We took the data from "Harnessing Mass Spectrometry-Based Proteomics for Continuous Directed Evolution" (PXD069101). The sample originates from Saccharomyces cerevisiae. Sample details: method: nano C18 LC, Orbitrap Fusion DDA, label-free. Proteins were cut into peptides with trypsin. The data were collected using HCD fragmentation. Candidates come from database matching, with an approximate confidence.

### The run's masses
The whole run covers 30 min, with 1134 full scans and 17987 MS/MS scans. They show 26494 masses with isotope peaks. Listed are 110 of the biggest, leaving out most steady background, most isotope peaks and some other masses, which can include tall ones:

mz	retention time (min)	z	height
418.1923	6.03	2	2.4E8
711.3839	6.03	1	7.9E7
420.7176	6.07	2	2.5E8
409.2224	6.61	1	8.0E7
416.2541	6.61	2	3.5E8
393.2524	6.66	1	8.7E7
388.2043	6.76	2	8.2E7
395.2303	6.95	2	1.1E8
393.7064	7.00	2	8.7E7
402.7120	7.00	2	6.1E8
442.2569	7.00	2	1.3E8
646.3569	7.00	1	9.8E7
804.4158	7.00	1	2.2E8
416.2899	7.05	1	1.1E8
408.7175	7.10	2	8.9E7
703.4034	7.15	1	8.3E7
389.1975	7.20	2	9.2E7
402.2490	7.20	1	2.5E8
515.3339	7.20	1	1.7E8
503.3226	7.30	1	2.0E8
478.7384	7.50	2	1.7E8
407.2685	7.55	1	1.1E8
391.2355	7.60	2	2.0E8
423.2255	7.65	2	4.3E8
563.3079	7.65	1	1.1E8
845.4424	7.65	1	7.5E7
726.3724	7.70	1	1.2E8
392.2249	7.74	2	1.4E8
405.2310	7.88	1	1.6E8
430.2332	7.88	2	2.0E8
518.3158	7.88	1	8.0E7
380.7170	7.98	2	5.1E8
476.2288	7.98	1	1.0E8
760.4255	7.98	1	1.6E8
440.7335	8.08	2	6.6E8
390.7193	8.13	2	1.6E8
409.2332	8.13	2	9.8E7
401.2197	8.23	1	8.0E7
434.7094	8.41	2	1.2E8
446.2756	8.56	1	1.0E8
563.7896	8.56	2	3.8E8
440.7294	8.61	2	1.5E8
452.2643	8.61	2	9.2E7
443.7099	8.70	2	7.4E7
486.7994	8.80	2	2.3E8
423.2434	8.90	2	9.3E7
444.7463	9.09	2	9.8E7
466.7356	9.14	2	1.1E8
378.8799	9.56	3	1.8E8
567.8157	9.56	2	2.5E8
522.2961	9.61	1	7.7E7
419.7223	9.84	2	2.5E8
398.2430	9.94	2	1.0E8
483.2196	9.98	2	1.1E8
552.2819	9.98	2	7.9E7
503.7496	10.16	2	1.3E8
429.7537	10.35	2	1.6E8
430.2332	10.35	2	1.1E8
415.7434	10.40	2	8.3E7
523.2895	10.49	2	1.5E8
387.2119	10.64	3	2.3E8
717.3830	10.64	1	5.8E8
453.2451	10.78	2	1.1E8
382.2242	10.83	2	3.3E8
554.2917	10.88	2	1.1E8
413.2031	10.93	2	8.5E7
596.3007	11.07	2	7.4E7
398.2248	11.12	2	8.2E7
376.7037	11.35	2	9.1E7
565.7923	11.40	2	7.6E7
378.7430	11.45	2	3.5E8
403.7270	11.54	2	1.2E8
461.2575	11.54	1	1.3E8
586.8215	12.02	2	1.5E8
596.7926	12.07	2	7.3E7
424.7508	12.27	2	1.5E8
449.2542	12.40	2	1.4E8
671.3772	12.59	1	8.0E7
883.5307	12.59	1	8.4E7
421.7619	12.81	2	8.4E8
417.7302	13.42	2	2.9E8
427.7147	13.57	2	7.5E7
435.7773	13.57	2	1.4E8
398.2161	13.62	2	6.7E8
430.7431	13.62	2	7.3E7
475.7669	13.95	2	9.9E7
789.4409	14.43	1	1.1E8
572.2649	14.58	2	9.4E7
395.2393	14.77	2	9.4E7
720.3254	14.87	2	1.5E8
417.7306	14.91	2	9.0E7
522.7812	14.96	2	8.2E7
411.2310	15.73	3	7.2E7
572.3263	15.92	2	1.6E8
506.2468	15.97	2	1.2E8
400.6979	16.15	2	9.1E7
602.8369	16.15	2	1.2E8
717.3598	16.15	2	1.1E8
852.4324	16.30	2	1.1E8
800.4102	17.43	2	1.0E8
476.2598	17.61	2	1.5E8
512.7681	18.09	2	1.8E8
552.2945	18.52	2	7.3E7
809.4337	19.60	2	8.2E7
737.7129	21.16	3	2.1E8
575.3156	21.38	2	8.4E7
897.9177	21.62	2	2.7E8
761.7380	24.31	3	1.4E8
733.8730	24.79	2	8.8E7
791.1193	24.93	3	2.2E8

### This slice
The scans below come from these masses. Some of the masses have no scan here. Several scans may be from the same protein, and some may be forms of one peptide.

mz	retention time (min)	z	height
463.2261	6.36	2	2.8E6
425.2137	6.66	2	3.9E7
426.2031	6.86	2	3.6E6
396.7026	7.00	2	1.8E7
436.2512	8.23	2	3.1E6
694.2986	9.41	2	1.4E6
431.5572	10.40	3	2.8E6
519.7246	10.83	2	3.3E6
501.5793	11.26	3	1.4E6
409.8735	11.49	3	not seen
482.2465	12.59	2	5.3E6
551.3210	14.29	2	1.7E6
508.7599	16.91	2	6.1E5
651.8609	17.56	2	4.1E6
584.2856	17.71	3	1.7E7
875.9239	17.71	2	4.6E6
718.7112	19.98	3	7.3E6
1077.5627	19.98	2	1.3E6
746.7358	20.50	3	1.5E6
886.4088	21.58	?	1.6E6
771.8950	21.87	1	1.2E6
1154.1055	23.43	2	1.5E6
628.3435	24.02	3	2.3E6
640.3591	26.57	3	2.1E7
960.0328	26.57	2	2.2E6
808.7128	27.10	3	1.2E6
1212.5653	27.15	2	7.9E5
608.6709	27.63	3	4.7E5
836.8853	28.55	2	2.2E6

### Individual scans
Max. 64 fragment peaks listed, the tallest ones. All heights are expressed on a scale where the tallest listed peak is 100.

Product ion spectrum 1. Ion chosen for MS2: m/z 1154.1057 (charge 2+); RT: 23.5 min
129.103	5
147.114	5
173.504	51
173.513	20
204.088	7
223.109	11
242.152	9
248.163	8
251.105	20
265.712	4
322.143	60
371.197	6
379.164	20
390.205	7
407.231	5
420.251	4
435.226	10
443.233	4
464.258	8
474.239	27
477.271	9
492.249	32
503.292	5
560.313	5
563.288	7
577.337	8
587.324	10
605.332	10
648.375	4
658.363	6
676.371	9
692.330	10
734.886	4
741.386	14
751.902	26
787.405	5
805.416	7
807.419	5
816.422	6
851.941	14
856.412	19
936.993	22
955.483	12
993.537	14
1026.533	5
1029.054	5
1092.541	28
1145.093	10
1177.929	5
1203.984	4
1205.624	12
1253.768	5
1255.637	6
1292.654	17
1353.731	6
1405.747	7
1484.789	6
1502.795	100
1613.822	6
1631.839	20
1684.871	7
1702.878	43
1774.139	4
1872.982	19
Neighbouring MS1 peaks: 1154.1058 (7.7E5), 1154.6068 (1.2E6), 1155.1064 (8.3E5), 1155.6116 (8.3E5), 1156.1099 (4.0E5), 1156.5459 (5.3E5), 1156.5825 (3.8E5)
Candidate sequences:
* SYAIGIAEPLSLHVDTYGTATK, probability 0.99
From: S-adenosylmethionine synthase 2 (SAM2, P19358) (or a close relative)
Peak labels: 147.114 [y1], 248.163 [y2], 420.251 [y4], 477.271 [y5], 741.386 [y7], 856.412 [y8], 955.483 [y9], 1092.541 [y10], 1205.624 [y11], 1292.654 [y12], 1405.747 [y13], 1502.795 [y14], 751.902 [y14^2], 1631.839 [y15], 816.422 [y15^2], 1702.878 [y16], 851.941 [y16^2], 1872.982 [y18], 936.993 [y18^2], 993.537 [y19^2], 1029.054 [y20^2], 251.105 [b2], 322.143 [b3], 435.226 [b4], 492.249 [b5], 605.332 [b6], 676.371 [b7], 805.416 [b8], 129.103 [y1-H2O], 1484.789 [y14-H2O], 1613.822 [y15-H2O], 807.419 [y15-H2O^2], 1684.871 [y16-H2O], 474.239 [b5-H2O], 587.324 [b6-H2O], 658.363 [b7-H2O], 787.405 [b8-H2O], 223.109 [a2], 407.231 [a4], 577.337 [a6], 648.375 [a7], 1145.093 [prec-H2O^2], 242.152 [internal AIG], 371.197 [internal GIAE]

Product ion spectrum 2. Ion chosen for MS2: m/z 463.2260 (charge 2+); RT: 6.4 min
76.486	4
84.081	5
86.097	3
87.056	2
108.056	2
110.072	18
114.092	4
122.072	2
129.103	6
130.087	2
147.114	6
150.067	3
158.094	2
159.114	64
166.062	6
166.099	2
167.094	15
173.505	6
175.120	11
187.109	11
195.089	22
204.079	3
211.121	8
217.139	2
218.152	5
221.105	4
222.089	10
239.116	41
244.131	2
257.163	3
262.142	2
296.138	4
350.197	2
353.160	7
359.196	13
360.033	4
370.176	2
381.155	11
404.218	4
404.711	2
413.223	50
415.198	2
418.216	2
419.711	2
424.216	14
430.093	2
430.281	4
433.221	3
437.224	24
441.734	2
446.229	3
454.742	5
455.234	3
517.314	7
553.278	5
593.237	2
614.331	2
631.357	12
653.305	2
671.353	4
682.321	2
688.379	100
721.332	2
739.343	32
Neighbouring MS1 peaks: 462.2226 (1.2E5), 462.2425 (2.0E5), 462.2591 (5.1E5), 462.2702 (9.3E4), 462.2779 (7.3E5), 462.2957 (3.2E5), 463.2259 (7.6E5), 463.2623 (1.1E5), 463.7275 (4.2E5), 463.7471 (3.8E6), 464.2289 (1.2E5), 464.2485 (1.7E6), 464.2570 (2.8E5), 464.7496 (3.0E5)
Candidate sequences:
* SVGEGHPDK, probability 0.99
From: S-adenosylmethionine synthase 2 (SAM2, P19358) (or a close relative)
Peak labels: 147.114 [y1], 262.142 [y2], 359.196 [y3], 553.278 [y5], 682.321 [y6], 739.343 [y7], 370.176 [y7^2], 419.711 [y8^2], 187.109 [b2], 244.131 [b3], 129.103 [y1-H2O], 130.087 [y1-NH3], 721.332 [y7-H2O], 159.114 [a2], 381.155 [internal GEGH], 84.081 [K-NH3 immonium], 110.072 [H immonium]

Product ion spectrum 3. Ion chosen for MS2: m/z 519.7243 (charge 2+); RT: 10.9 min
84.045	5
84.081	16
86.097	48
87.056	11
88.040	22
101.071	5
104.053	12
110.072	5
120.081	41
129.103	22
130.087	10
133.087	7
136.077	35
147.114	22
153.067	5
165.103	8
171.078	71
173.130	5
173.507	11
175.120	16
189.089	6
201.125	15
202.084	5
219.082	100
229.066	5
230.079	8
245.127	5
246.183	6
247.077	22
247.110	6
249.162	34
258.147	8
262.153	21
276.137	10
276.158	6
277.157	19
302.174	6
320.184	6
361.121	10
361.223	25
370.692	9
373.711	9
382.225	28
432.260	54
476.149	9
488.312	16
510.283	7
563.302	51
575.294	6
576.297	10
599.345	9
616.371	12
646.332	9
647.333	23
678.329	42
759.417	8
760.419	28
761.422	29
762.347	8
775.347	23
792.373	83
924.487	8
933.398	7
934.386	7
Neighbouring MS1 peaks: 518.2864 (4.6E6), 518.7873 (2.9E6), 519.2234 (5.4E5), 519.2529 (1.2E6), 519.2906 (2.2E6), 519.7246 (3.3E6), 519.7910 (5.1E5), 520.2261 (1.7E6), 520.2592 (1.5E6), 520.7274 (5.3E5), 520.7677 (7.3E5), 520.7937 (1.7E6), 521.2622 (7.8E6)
Candidate sequences:
* DMNDMAVSR, probability 0.99
From: ATPase GET3 (GET3, Q12154)
Peak labels: 175.120 [y1], 262.153 [y2], 361.223 [y3], 432.260 [y4], 563.302 [y5], 678.329 [y6], 792.373 [y7], 247.077 [b2], 361.121 [b3], 476.149 [b4], 245.127 [y2-NH3], 775.347 [y7-NH3], 229.066 [b2-H2O], 88.040 [a1], 219.082 [a2], 202.084 [internal ND-CO], 230.079 [internal ND], 258.147 [internal AVS], 87.056 [N immonium], 104.053 [M immonium]

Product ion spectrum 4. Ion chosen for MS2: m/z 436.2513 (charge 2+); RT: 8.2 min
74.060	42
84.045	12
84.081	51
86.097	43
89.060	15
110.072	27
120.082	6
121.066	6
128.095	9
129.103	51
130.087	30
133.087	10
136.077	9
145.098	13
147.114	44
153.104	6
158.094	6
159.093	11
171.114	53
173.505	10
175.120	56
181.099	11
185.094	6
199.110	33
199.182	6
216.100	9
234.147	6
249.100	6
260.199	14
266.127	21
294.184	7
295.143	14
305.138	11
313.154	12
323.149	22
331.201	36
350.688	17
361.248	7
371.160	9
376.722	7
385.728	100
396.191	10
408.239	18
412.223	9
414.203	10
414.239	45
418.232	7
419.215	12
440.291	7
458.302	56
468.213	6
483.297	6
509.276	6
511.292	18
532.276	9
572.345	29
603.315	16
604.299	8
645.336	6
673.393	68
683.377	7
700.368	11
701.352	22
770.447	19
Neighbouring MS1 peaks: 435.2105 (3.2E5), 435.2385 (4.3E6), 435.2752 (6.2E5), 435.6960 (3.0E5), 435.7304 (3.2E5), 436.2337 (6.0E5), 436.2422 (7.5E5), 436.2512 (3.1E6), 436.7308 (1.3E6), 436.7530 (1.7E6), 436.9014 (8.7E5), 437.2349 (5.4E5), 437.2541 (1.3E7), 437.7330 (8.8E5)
Candidate sequences:
* TPTNPTLK, probability 0.99
From: Cystathionine gamma-lyase (CYS3, P31373)
Peak labels: 147.114 [y1], 260.199 [y2], 361.248 [y3], 458.302 [y4], 572.345 [y5], 673.393 [y6], 770.447 [y7], 385.728 [y7^2], 199.110 [b2], 414.203 [b4], 129.103 [y1-H2O], 130.087 [y1-NH3], 440.291 [y4-H2O], 376.722 [y7-H2O^2], 181.099 [b2-H2O], 396.191 [b4-H2O], 74.060 [a1], 171.114 [a2], 216.100 [internal TN], 295.143 [internal PTN-H2O], 313.154 [internal PTN], 84.081 [K-NH3 immonium], 86.097 [L/I immonium]

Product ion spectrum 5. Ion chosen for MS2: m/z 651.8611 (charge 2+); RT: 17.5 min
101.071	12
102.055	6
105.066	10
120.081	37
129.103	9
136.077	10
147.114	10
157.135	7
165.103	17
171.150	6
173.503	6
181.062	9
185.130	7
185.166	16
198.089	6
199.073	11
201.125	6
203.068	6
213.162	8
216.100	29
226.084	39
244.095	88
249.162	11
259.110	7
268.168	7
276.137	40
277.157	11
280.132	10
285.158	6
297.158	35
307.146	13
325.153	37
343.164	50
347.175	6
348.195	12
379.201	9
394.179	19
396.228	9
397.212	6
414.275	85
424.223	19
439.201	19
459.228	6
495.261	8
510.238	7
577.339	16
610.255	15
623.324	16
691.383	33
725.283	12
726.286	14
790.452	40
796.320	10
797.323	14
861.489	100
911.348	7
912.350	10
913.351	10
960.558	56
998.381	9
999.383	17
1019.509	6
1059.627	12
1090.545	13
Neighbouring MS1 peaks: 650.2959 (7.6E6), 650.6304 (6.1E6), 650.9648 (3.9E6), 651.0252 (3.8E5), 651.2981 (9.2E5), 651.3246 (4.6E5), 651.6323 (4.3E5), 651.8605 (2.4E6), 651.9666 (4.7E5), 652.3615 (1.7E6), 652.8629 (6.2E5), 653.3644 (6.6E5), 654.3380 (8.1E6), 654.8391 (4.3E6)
Candidate sequences:
* ENVVAVNYPGLK, probability 0.99
From: Cystathionine gamma-lyase (CYS3, P31373)
Peak labels: 147.114 [y1], 414.275 [y4], 577.339 [y5], 691.383 [y6], 790.452 [y7], 861.489 [y8], 960.558 [y9], 1059.627 [y10], 244.095 [b2], 343.164 [b3], 129.103 [y1-H2O], 226.084 [b2-H2O], 325.153 [b3-H2O], 424.223 [b4-H2O], 495.261 [b5-H2O], 102.055 [a1], 216.100 [a2], 268.168 [internal PGL], 285.158 [internal AVN], 136.077 [Y immonium]

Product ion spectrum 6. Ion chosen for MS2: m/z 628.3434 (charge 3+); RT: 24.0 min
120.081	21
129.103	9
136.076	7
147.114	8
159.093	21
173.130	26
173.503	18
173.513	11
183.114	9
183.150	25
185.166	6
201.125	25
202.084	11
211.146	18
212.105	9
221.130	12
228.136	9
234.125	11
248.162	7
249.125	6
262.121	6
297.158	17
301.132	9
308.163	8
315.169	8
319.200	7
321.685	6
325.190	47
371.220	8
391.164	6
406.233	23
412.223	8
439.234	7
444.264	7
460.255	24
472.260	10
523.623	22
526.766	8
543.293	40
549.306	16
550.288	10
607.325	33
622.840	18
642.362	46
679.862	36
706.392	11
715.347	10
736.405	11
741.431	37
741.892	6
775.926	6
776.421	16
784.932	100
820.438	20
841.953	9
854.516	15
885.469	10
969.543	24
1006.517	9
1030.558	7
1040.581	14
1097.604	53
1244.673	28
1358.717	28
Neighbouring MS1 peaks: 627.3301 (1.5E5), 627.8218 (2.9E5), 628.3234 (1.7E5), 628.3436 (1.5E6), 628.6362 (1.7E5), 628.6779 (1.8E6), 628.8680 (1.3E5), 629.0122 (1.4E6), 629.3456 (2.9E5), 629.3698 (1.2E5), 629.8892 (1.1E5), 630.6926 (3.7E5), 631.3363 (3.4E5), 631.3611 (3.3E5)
Candidate sequences:
* ISNPLNFGADIVVHSATK, probability 0.99
From: Cystathionine gamma-lyase (CYS3, P31373)
Peak labels: 147.114 [y1], 248.162 [y2], 319.200 [y3], 406.233 [y4], 543.293 [y5], 642.362 [y6], 321.685 [y6^2], 741.431 [y7], 371.220 [y7^2], 854.516 [y8], 969.543 [y9], 1040.581 [y10], 1097.604 [y11], 549.306 [y11^2], 1244.673 [y12], 622.840 [y12^2], 1358.717 [y13], 679.862 [y13^2], 736.405 [y14^2], 784.932 [y15^2], 523.623 [y15^3], 841.953 [y16^2], 885.469 [y17^2], 201.125 [b2], 315.169 [b3], 412.223 [b4], 129.103 [y1-H2O], 775.926 [y15-H2O^2], 776.421 [y15-NH3^2], 183.114 [b2-H2O], 297.158 [b3-H2O], 173.130 [a2], 183.150 [internal PL-CO], 202.084 [internal SN], 211.146 [internal PL], 212.105 [internal NP], 228.136 [internal LN], 234.125 [internal NF-CO], 262.121 [internal NF], 325.190 [internal NPL], 391.164 [internal FGAD], 439.234 [internal NPLN], 472.260 [internal PLNF], 120.081 [F immonium]

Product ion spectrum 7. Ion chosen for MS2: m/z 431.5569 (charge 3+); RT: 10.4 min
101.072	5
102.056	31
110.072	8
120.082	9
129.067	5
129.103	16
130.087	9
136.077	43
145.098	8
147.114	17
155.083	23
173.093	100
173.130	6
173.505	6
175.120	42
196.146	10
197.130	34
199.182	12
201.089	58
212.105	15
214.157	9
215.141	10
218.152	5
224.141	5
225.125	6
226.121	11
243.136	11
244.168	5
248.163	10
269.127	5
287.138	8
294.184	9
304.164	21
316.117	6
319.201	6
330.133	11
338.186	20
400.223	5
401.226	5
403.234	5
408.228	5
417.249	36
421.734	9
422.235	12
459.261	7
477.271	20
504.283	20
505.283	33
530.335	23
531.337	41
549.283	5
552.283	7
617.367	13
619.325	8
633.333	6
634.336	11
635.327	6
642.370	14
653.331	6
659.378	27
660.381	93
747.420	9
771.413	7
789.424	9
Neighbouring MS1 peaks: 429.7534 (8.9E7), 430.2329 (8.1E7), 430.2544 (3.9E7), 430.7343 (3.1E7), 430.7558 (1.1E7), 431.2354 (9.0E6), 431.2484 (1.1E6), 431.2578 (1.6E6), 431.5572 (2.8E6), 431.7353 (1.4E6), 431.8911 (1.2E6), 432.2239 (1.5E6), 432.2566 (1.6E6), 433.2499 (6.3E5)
Against scan 1, the neutral mass is about 1014.55 Da lighter. Shared peaks include that scan's y1, y2 and y5.
Candidate sequences:
* SLHVDTYGTATK, probability 0.98
From: S-adenosylmethionine synthase 2 (SAM2, P19358) (or a close relative)
Peak labels: 147.114 [y1], 248.163 [y2], 319.201 [y3], 477.271 [y5], 338.186 [b3], 552.283 [b5], 653.331 [b6], 129.103 [y1-H2O], 130.087 [y1-NH3], 459.261 [y5-H2O], 173.130 [a2], 110.072 [H immonium], 136.077 [Y immonium]

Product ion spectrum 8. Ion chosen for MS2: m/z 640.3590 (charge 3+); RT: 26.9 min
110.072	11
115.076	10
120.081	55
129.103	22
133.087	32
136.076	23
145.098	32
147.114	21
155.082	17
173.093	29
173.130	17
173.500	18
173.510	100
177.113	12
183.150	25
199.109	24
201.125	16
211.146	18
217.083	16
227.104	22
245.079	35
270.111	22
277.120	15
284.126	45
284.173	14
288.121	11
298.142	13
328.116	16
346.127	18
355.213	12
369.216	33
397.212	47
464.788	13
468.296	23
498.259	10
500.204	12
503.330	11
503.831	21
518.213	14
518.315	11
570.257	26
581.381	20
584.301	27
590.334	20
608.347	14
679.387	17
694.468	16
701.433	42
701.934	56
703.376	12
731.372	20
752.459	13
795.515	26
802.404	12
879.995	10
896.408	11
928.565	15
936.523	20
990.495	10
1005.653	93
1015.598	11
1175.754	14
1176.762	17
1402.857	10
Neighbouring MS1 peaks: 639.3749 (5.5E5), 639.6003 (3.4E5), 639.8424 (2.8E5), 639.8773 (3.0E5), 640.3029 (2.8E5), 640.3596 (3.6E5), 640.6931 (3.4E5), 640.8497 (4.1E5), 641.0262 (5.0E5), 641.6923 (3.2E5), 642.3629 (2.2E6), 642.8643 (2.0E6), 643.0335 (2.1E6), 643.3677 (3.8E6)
Candidate sequences:
* ATDETPEGLPLTILLAHK, probability 0.99
From: S-adenosylmethionine synthase 2 (SAM2, P19358) (or a close relative)
Peak labels: 147.114 [y1], 284.173 [y2], 355.213 [y3], 468.296 [y4], 581.381 [y5], 694.468 [y6], 795.515 [y7], 1005.653 [y9], 503.330 [y9^2], 1175.754 [y11], 701.433 [y13^2], 173.093 [b2], 288.121 [b3], 518.213 [b5], 129.103 [y1-H2O], 155.082 [b2-H2O], 270.111 [b3-H2O], 500.204 [b5-H2O], 896.408 [b9-H2O], 145.098 [a2], 284.126 [internal PEG], 328.116 [internal TDE-H2O], 346.127 [internal TDE], 397.212 [internal PEGL], 110.072 [H immonium], 701.934 [y13^2 M+1], 1176.762 [y11 M+1]

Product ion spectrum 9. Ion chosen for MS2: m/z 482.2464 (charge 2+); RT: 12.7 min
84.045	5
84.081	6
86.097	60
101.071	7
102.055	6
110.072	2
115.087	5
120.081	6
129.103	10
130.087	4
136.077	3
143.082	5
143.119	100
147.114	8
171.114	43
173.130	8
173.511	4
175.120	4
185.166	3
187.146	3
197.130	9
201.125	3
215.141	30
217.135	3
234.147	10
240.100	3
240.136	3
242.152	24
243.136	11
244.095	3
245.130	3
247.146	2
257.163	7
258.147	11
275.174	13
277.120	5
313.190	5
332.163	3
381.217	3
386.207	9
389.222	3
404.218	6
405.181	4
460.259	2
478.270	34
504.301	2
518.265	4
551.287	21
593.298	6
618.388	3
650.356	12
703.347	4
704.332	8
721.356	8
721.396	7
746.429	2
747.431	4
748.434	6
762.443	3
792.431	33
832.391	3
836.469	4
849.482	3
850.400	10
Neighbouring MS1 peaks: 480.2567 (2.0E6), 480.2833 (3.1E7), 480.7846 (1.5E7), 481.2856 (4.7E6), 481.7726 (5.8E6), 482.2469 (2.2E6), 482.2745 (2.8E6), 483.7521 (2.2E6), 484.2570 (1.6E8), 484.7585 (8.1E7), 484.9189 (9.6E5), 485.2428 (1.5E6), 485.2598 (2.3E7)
Candidate sequences:
* LEQDPFSK, probability 0.99
From: S-adenosylmethionine synthase 2 (SAM2, P19358)
Peak labels: 147.114 [y1], 234.147 [y2], 381.217 [y3], 478.270 [y4], 593.298 [y5], 721.356 [y6], 850.400 [y7], 243.136 [b2], 129.103 [y1-H2O], 130.087 [y1-NH3], 460.259 [y4-H2O], 703.347 [y6-H2O], 704.332 [y6-NH3], 832.391 [y7-H2O], 215.141 [a2], 332.163 [internal PFS], 84.045 [E-H2O immonium], 84.081 [K-NH3 immonium], 86.097 [L/I immonium], 101.071 [Q immonium], 102.055 [E immonium], 120.081 [F immonium]

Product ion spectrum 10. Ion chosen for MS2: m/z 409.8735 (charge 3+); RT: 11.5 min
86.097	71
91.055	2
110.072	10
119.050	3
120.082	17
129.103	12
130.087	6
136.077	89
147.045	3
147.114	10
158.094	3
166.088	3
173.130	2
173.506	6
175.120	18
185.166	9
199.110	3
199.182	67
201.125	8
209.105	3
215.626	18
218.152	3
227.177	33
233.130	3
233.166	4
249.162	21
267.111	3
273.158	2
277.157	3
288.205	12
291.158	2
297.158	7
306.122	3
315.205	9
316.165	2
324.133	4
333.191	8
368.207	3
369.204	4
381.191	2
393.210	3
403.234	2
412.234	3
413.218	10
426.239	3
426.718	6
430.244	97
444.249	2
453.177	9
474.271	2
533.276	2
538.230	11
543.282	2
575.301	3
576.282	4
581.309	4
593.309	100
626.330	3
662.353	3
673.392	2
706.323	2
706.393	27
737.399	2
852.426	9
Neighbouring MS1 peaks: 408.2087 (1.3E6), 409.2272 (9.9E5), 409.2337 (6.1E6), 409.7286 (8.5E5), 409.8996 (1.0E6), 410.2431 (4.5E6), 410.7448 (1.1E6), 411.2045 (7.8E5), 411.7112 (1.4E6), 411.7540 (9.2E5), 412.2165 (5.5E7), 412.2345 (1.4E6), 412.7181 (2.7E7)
Candidate sequences:
* HADEISTADLR, probability 0.95
From: S-adenosylmethionine synthase 2 (SAM2, P19358)
Peak labels: 175.120 [y1], 288.205 [y2], 403.234 [y3], 474.271 [y4], 662.353 [y6], 209.105 [b2], 324.133 [b3], 453.177 [b4], 158.094 [y1-NH3], 306.122 [b3-H2O], 86.097 [L/I immonium], 110.072 [H immonium]

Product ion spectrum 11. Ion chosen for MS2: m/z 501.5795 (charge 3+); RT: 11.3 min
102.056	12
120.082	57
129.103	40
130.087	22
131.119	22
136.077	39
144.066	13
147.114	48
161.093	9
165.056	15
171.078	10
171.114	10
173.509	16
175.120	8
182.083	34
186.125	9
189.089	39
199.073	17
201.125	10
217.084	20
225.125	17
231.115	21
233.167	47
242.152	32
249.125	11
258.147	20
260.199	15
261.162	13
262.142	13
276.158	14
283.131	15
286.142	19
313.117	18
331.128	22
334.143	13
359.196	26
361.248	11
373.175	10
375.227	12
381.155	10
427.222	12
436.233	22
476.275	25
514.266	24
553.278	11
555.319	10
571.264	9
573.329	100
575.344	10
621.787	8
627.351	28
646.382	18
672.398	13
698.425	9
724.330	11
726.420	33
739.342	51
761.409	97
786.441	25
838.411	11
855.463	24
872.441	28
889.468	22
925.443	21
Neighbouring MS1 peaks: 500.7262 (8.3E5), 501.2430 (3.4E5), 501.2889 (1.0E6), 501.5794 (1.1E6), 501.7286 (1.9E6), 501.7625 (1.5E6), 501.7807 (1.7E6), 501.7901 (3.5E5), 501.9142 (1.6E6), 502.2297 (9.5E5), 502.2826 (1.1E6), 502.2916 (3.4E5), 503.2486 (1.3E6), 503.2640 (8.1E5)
Relative to scan 2, the neutral mass is about 577.28 Da heavier. Recurring here: scan 2's y1, y2, y3, y5 and y7.
Candidate sequences:
* LFTSESVGEGHPDK, probability 0.99
From: S-adenosylmethionine synthase 2 (SAM2, P19358) (or a close relative)
Peak labels: 147.114 [y1], 262.142 [y2], 359.196 [y3], 553.278 [y5], 739.342 [y7], 838.411 [y8], 925.443 [y9], 571.264 [y11^2], 621.787 [y12^2], 261.162 [b2], 129.103 [y1-H2O], 130.087 [y1-NH3], 233.167 [a2], 286.142 [internal VGE], 373.175 [internal ESVG], 381.155 [internal GEGH], 102.056 [E immonium], 120.082 [F immonium]

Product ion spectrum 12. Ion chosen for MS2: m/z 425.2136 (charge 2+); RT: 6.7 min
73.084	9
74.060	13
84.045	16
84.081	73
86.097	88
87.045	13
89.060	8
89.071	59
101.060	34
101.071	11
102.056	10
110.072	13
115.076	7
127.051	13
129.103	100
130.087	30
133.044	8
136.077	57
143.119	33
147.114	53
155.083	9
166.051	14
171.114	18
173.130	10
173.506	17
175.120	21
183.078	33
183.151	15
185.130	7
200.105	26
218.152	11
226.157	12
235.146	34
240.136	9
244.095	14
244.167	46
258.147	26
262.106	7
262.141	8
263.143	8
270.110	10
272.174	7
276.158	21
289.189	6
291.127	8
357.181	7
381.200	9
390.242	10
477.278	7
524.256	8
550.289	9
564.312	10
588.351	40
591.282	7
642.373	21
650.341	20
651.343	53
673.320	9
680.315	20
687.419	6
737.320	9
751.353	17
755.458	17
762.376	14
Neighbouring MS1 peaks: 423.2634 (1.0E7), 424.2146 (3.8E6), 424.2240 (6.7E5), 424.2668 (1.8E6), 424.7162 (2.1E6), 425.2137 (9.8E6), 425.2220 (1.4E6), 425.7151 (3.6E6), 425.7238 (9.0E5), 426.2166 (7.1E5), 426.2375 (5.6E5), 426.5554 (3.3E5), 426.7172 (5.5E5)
Candidate sequences:
* VAC(cam)ETAAK, probability 0.90
From: S-adenosylmethionine synthase 2 (SAM2, P19358) (or a close relative)
Peak labels: 147.114 [y1], 218.152 [y2], 289.189 [y3], 390.242 [y4], 171.114 [b2], 129.103 [y1-H2O], 130.087 [y1-NH3], 143.119 [a2], 74.060 [T immonium], 84.045 [E-H2O immonium], 84.081 [K-NH3 immonium], 102.056 [E immonium], 133.044 [C(cam) immonium]

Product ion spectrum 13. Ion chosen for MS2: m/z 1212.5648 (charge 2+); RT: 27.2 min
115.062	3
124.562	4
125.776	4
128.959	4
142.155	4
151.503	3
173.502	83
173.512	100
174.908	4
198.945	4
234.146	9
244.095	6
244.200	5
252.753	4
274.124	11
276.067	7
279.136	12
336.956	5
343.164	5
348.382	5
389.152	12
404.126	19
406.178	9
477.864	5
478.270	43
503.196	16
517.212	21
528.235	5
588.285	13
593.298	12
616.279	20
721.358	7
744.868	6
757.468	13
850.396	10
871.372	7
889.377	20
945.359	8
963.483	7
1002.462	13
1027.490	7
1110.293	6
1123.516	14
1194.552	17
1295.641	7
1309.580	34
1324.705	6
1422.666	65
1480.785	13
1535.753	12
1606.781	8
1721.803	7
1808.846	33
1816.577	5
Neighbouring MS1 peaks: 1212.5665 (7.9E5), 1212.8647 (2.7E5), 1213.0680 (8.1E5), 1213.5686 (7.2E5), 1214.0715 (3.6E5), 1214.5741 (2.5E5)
Relative to scan 9, the neutral mass is about 1460.64 Da heavier. Shared peaks include scan 9's y2, y4, y5, y6 and y7.
Candidate sequences:
* IC(cam)DQVSDAILDAC(cam)LEQDPFSK, probability 0.99
From: S-adenosylmethionine synthase 2 (SAM2, P19358)
Peak labels: 234.146 [y2], 478.270 [y4], 593.298 [y5], 721.358 [y6], 850.396 [y7], 963.483 [y8], 1123.516 [y9], 1194.552 [y10], 1309.580 [y11], 1422.666 [y12], 1535.753 [y13], 1606.781 [y14], 1721.803 [y15], 1808.846 [y16], 274.124 [b2], 389.152 [b3], 517.212 [b4], 616.279 [b5], 889.377 [b8], 1002.462 [b9], 871.372 [b8-H2O], 588.285 [a5], 244.095 [internal DQ], 276.067 [internal C(cam)D], 343.164 [internal DQV], 404.126 [internal C(cam)DQ], 503.196 [internal C(cam)DQV]

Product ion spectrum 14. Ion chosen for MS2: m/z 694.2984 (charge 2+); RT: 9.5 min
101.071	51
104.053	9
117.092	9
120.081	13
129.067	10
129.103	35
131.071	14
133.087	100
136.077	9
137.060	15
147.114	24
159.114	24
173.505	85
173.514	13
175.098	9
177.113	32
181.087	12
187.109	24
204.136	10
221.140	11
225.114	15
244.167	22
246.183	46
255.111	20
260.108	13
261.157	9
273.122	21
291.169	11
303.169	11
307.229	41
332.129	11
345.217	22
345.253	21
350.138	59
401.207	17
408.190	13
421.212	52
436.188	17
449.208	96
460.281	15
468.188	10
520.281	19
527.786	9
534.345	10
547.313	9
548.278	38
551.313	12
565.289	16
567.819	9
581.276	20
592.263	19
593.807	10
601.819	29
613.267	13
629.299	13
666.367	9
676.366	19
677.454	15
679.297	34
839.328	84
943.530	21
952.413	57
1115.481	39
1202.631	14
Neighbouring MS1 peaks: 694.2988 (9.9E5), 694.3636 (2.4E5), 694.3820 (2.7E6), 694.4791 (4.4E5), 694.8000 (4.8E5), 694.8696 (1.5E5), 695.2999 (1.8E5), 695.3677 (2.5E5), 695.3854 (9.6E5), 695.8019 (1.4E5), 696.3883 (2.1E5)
Candidate sequences:
* GSQYLC(cam)SGDESGK, probability 0.99
From: Actin-interacting protein 1 (AIP1, P46680)
Peak labels: 147.114 [y1], 204.136 [y2], 291.169 [y3], 592.263 [y6], 679.297 [y7], 839.328 [y8], 952.413 [y9], 1115.481 [y10], 273.122 [b3], 436.188 [b4], 129.103 [y1-H2O], 187.109 [y2-NH3], 613.267 [y11-H2O^2], 255.111 [b3-H2O], 408.190 [a4], 101.071 [Q immonium], 136.077 [Y immonium]

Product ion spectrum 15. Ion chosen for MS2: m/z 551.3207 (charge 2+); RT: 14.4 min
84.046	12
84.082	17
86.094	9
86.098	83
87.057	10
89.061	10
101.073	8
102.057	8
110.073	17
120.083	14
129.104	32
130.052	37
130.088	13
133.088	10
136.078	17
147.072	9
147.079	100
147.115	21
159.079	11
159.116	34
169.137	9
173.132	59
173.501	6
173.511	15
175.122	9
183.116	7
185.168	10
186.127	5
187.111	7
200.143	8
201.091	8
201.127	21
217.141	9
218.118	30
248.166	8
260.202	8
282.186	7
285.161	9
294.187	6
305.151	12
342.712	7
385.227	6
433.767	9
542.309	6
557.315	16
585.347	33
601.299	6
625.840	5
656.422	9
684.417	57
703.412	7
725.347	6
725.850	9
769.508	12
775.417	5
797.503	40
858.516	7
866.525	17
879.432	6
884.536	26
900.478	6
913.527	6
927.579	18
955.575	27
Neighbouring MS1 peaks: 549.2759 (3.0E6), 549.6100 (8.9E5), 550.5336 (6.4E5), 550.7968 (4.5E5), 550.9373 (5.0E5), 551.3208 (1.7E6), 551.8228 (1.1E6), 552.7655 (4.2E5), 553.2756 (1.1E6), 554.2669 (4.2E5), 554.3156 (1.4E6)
Candidate sequences:
* RIDTVVISAQ, probability 0.99
From: S-adenosylmethionine synthase 2 (SAM2, P19358)
Peak labels: 147.079 [y1], 218.118 [y2], 305.151 [y3], 385.227 [b3], 585.347 [b5], 684.417 [b6], 342.712 [b6^2], 797.503 [b7], 884.536 [b8], 955.575 [b9], 130.052 [y1-NH3], 201.091 [y2-NH3], 866.525 [b8-H2O], 433.767 [b8-H2O^2], 656.422 [a6], 769.508 [a7], 927.579 [a9], 159.079 [internal SA], 173.132 [internal TV-CO], 183.116 [internal TV-H2O], 201.127 [internal TV], 84.046 [Q-NH3 immonium], 86.098 [L/I immonium], 101.073 [Q immonium]

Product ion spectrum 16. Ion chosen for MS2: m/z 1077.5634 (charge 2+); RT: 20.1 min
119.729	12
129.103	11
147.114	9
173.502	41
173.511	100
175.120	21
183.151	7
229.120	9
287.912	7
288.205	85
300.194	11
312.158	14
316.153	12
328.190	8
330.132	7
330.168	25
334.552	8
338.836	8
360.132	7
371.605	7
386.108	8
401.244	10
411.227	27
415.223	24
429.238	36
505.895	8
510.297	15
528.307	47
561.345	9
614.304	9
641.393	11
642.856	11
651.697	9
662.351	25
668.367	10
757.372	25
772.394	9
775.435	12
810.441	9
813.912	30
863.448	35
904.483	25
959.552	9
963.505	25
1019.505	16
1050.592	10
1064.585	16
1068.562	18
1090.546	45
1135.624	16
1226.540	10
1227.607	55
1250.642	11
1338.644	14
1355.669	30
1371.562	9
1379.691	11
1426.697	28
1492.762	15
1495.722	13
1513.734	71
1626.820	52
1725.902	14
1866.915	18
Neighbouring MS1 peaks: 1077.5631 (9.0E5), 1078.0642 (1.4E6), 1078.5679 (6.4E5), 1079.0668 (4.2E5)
Against scan 10, the neutral mass is about 926.51 Da heavier. The peaks in common include that scan's y1, y2 and y6. Shifted by that mass: scan 10's b2 to 1135.624 (b11 here), b3 to 1250.642 (b12 here), b4 to 1379.691 (b13 here).
Candidate sequences:
* IDTVVISAQHADEISTADLR, probability 0.99
From: S-adenosylmethionine synthase 2 (SAM2, P19358)
Peak labels: 175.120 [y1], 288.205 [y2], 662.351 [y6], 775.435 [y7], 904.483 [y8], 1019.505 [y9], 1090.546 [y10], 1227.607 [y11], 614.304 [y11^2], 1355.669 [y12], 1426.697 [y13], 1513.734 [y14], 757.372 [y14^2], 1626.820 [y15], 813.912 [y15^2], 1725.902 [y16], 863.448 [y16^2], 963.505 [y18^2], 229.120 [b2], 330.168 [b3], 429.238 [b4], 528.307 [b5], 641.393 [b6], 1064.585 [b10], 1135.624 [b11], 1250.642 [b12], 1379.691 [b13], 1492.762 [b14], 1866.915 [b18], 1338.644 [y12-NH3], 1495.722 [y14-H2O], 312.158 [b3-H2O], 411.227 [b4-H2O], 510.297 [b5-H2O], 401.244 [a4], 1068.562 [prec-H2O^2], 300.194 [internal TVV], 316.153 [internal DTV], 415.223 [internal DTVV]

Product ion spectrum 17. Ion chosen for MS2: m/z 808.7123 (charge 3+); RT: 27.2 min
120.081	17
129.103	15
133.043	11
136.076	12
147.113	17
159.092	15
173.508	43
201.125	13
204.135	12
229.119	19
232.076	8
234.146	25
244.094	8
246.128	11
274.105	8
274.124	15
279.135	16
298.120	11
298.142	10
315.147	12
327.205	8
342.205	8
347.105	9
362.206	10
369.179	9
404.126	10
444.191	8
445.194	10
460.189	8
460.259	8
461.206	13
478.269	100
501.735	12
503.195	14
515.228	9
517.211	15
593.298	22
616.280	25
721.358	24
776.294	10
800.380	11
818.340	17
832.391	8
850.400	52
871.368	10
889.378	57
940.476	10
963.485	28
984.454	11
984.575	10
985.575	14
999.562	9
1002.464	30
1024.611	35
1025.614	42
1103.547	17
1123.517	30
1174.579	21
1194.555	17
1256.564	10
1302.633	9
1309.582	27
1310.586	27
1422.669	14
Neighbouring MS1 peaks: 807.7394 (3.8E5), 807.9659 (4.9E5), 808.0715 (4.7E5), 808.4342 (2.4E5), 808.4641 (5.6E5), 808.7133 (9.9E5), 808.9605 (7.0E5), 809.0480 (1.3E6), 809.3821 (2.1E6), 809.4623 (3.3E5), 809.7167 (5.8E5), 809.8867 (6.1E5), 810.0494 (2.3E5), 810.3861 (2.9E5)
Same neutral mass as scan 13, at another charge and at about the same time. Shared peaks include that scan's y5, y6, y7, y8, y9, y10, y11 and y12.
Candidate sequences:
* IC(cam)DQVSDAILDAC(cam)LEQDPFSK, probability 0.99
From: S-adenosylmethionine synthase 2 (SAM2, P19358)
Peak labels: 147.113 [y1], 234.146 [y2], 478.269 [y4], 593.298 [y5], 721.358 [y6], 850.400 [y7], 963.485 [y8], 1123.517 [y9], 1194.555 [y10], 1309.582 [y11], 1422.669 [y12], 274.124 [b2], 517.211 [b4], 616.280 [b5], 818.340 [b7], 889.378 [b8], 1002.464 [b9], 129.103 [y1-H2O], 460.259 [y4-H2O], 832.391 [y7-H2O], 871.368 [b8-H2O], 984.454 [b9-H2O], 246.128 [a2], 201.125 [internal LD-CO], 229.119 [internal LD], 232.076 [internal AC(cam)], 244.094 [internal DQ], 274.105 [internal SDA], 342.205 [internal ILD], 347.105 [internal DAC(cam)], 404.126 [internal C(cam)DQ], 460.189 [internal LDAC(cam)], 503.195 [internal C(cam)DQV], 120.081 [F immonium], 133.043 [C(cam) immonium], 1310.586 [y11 M+1]

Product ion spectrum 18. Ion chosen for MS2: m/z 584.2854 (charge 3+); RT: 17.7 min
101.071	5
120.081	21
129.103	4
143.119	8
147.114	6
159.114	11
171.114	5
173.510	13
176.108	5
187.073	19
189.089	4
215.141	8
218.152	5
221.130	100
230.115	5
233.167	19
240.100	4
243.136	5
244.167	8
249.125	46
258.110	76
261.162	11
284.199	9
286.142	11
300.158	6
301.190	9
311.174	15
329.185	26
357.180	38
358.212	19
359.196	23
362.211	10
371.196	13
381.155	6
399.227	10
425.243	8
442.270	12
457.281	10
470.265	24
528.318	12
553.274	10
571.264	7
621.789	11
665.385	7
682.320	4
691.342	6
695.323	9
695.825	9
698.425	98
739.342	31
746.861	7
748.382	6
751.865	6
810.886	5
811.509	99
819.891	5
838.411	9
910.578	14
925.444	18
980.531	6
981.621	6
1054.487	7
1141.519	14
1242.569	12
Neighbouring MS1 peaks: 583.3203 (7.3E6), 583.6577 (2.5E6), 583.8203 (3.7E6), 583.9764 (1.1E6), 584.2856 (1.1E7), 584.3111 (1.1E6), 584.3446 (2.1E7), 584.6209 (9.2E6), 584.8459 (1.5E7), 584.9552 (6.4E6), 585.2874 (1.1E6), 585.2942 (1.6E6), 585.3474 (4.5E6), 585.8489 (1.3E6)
Relative to scan 11, the neutral mass is about 248.12 Da heavier. Shared peaks include that scan's y1, y3, y5, y7, y8, y9, y11^2 and y12^2.
Candidate sequences:
* TFLFTSESVGEGHPDK, probability 0.99
From: S-adenosylmethionine synthase 2 (SAM2, P19358) (or a close relative)
Peak labels: 147.114 [y1], 359.196 [y3], 553.274 [y5], 682.320 [y6], 739.342 [y7], 838.411 [y8], 925.444 [y9], 1054.487 [y10], 1141.519 [y11], 571.264 [y11^2], 1242.569 [y12], 621.789 [y12^2], 695.323 [y13^2], 751.865 [y14^2], 249.125 [b2], 362.211 [b3], 129.103 [y1-H2O], 221.130 [a2], 286.142 [internal VGE], 381.155 [internal GEGH], 120.081 [F immonium], 695.825 [y13^2 M+1]
Further peaks fit a co-eluting peptide: ADAVLLGAVGGPK (2+, m/z 584.34): 187.073 [b2], 244.167 [y2], 258.110 [b3], 301.190 [y3], 357.180 [b4], 358.212 [y4], 457.281 [y5], 470.265 [b5], 528.318 [y6], 698.425 [y8], 811.509 [y9], 910.578 [y10], 981.621 [y11]

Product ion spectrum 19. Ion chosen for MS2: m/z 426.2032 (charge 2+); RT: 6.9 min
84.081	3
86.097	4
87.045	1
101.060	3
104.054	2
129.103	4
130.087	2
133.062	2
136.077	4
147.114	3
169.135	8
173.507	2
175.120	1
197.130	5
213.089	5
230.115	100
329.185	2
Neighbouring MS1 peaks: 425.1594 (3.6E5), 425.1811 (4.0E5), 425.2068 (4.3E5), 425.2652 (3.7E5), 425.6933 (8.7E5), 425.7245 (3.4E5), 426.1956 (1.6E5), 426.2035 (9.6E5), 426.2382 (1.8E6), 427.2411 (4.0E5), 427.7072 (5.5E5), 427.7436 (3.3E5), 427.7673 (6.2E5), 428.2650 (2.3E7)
Candidate sequences:
* C(cam)SQSIEK, probability 0.60
* another sequence or form, probability 0.40
From: Dihydroxy-acid dehydratase, mitochondrial (ILV3, P39522), if the peptide is right
Peak labels: 147.114 [y1], 129.103 [y1-H2O], 130.087 [y1-NH3], 84.081 [K-NH3 immonium], 86.097 [L/I immonium]

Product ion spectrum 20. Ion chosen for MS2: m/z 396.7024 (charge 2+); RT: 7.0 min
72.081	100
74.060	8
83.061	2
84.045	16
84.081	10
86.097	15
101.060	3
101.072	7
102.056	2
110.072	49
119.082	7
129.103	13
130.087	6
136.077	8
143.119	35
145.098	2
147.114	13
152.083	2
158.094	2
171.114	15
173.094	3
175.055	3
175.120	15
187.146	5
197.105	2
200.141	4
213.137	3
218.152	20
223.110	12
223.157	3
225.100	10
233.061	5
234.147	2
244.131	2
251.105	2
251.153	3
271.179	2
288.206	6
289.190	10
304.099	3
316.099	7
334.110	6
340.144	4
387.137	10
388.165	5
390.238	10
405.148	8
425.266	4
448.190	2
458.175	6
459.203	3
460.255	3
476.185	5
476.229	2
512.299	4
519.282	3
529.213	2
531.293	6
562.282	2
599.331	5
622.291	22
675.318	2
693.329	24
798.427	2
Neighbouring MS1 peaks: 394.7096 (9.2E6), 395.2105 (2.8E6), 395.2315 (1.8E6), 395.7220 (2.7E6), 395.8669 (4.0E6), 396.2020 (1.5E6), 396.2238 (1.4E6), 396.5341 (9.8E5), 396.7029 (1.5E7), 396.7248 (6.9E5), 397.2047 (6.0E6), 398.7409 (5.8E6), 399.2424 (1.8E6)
Against scan 12, this peptide measures about 57.02 Da lighter. The peaks in common include scan 12's b2, y1, y2, y3 and y4.
Candidate sequences:
* VACETAAK, probability 0.99
From: S-adenosylmethionine synthase 2 (SAM2, P19358) (or a close relative)
Peak labels: 147.114 [y1], 218.152 [y2], 289.190 [y3], 390.238 [y4], 519.282 [y5], 622.291 [y6], 693.329 [y7], 171.114 [b2], 129.103 [y1-H2O], 130.087 [y1-NH3], 200.141 [y2-H2O], 271.179 [y3-H2O], 675.318 [y7-H2O], 143.119 [a2], 145.098 [internal TA-CO], 173.094 [internal TA], 175.055 [internal AC], 233.061 [internal CE], 244.131 [internal TAA], 304.099 [internal ACE], 316.099 [internal CET-H2O], 334.110 [internal CET], 405.148 [internal ACET], 72.081 [V immonium], 74.060 [T immonium], 84.045 [E-H2O immonium], 84.081 [K-NH3 immonium], 102.056 [E immonium]

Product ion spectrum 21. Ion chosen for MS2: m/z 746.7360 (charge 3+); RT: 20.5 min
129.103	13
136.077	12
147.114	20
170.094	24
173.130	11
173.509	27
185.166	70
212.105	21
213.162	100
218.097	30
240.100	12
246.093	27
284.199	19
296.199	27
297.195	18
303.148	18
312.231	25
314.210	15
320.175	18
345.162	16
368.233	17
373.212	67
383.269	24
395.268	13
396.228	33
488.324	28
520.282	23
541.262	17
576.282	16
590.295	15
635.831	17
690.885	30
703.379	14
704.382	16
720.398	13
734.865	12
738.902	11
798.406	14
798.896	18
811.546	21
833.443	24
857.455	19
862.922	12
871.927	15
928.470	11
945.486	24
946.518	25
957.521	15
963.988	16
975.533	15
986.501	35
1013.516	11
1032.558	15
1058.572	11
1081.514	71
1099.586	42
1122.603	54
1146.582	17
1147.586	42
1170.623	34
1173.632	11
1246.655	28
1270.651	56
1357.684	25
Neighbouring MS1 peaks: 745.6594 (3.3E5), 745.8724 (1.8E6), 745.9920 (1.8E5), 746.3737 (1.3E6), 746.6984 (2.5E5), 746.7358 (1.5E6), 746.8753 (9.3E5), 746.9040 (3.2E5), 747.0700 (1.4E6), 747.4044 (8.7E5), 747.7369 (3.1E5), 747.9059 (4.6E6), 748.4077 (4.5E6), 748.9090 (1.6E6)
Candidate sequences:
* VLVAIEQQSPDIAQGLHYEK, probability 0.99
From: S-adenosylmethionine synthase 2 (SAM2, P19358)
Peak labels: 147.114 [y1], 576.282 [y4], 945.486 [y8], 1058.572 [y9], 1270.651 [y11], 635.831 [y11^2], 1357.684 [y12], 871.927 [y15^2], 928.470 [y16^2], 963.988 [y17^2], 1013.516 [y18^2], 213.162 [b2], 312.231 [b3], 383.269 [b4], 129.103 [y1-H2O], 734.865 [y13-NH3^2], 798.406 [y14-H2O^2], 798.896 [y14-NH3^2], 862.922 [y15-H2O^2], 185.166 [a2], 284.199 [internal LVA], 136.077 [Y immonium]

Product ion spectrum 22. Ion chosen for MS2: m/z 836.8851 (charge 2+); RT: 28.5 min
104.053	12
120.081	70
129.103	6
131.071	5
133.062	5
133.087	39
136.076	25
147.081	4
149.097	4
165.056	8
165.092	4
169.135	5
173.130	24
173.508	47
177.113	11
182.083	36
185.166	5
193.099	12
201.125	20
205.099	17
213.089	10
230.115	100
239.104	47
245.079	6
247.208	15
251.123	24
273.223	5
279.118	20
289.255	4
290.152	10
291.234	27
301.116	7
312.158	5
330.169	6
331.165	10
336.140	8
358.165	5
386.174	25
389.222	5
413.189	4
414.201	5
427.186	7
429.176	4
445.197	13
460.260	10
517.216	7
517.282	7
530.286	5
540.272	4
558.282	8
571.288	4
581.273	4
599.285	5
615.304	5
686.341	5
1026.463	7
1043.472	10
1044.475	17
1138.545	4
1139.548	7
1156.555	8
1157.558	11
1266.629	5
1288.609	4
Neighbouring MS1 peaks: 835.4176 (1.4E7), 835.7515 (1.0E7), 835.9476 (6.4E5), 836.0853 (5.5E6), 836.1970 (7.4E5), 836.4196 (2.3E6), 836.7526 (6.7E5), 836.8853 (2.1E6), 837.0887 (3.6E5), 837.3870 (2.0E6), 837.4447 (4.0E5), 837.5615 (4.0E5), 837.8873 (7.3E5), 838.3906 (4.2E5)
Candidate sequences:
* SLEDLGAGDQGIMFGY, probability 0.99
From: S-adenosylmethionine synthase 2 (SAM2, P19358)
Peak labels: 182.083 [y1], 239.104 [y2], 386.174 [y3], 517.216 [y4], 201.125 [b2], 330.169 [b3], 445.197 [b4], 558.282 [b5], 615.304 [b6], 686.341 [b7], 1043.472 [b11], 1156.555 [b12], 312.158 [b3-H2O], 427.186 [b4-H2O], 540.272 [b5-H2O], 1138.545 [b12-H2O], 173.130 [a2], 530.286 [a5], 301.116 [internal GDQ], 336.140 [internal MFG], 358.165 [internal LED], 414.201 [internal DQGI], 104.053 [M immonium], 120.081 [F immonium], 136.076 [Y immonium]

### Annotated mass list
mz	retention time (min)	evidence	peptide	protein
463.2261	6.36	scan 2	SVGEGHPDK	SAM2 (or a close relative)
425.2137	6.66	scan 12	VAC(cam)ETAAK	SAM2 (or a close relative)
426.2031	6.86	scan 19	C(cam)SQSIEK (uncertain)	ILV3, if the peptide is right
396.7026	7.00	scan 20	VACETAAK	SAM2 (or a close relative)
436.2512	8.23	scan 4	TPTNPTLK	CYS3
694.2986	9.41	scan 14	GSQYLC(cam)SGDESGK	AIP1
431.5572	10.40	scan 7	SLHVDTYGTATK	SAM2 (or a close relative)
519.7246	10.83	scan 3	DMNDMAVSR	GET3
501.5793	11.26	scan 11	LFTSESVGEGHPDK	SAM2 (or a close relative)
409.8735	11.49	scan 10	HADEISTADLR	SAM2
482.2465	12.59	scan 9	LEQDPFSK	SAM2
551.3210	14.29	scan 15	RIDTVVISAQ	SAM2
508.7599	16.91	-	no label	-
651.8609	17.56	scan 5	ENVVAVNYPGLK	CYS3
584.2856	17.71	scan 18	TFLFTSESVGEGHPDK	SAM2 (or a close relative)
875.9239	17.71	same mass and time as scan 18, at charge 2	TFLFTSESVGEGHPDK	SAM2 (or a close relative)
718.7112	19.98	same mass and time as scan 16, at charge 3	IDTVVISAQHADEISTADLR	SAM2
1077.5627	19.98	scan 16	IDTVVISAQHADEISTADLR	SAM2
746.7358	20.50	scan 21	VLVAIEQQSPDIAQGLHYEK	SAM2
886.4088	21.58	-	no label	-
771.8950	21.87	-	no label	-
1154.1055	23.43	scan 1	SYAIGIAEPLSLHVDTYGTATK	SAM2 (or a close relative)
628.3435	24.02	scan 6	ISNPLNFGADIVVHSATK	CYS3
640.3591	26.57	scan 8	ATDETPEGLPLTILLAHK	SAM2 (or a close relative)
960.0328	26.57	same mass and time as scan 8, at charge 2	ATDETPEGLPLTILLAHK	SAM2 (or a close relative)
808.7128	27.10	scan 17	IC(cam)DQVSDAILDAC(cam)LEQDPFSK	SAM2
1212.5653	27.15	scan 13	IC(cam)DQVSDAILDAC(cam)LEQDPFSK	SAM2
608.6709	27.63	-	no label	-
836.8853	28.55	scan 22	SLEDLGAGDQGIMFGY	SAM2

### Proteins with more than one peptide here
- Scans 1, 2, 7, 8, 9, 10, 11, 12, 13, 15, 16, 17, 18, 20, 21 and 22: 14 peptides of S-adenosylmethionine synthase 2 (SAM2, P19358). These scans cover residues 6-50, 95-148, 188-208 and 308-329 of its 384 residues. 7 of the peptides could also come from a close relative.
- Scans 4, 5 and 6: 3 peptides of Cystathionine gamma-lyase (CYS3, P31373). These scans cover residues 147-154, 187-204 and 277-288 of its 394 residues.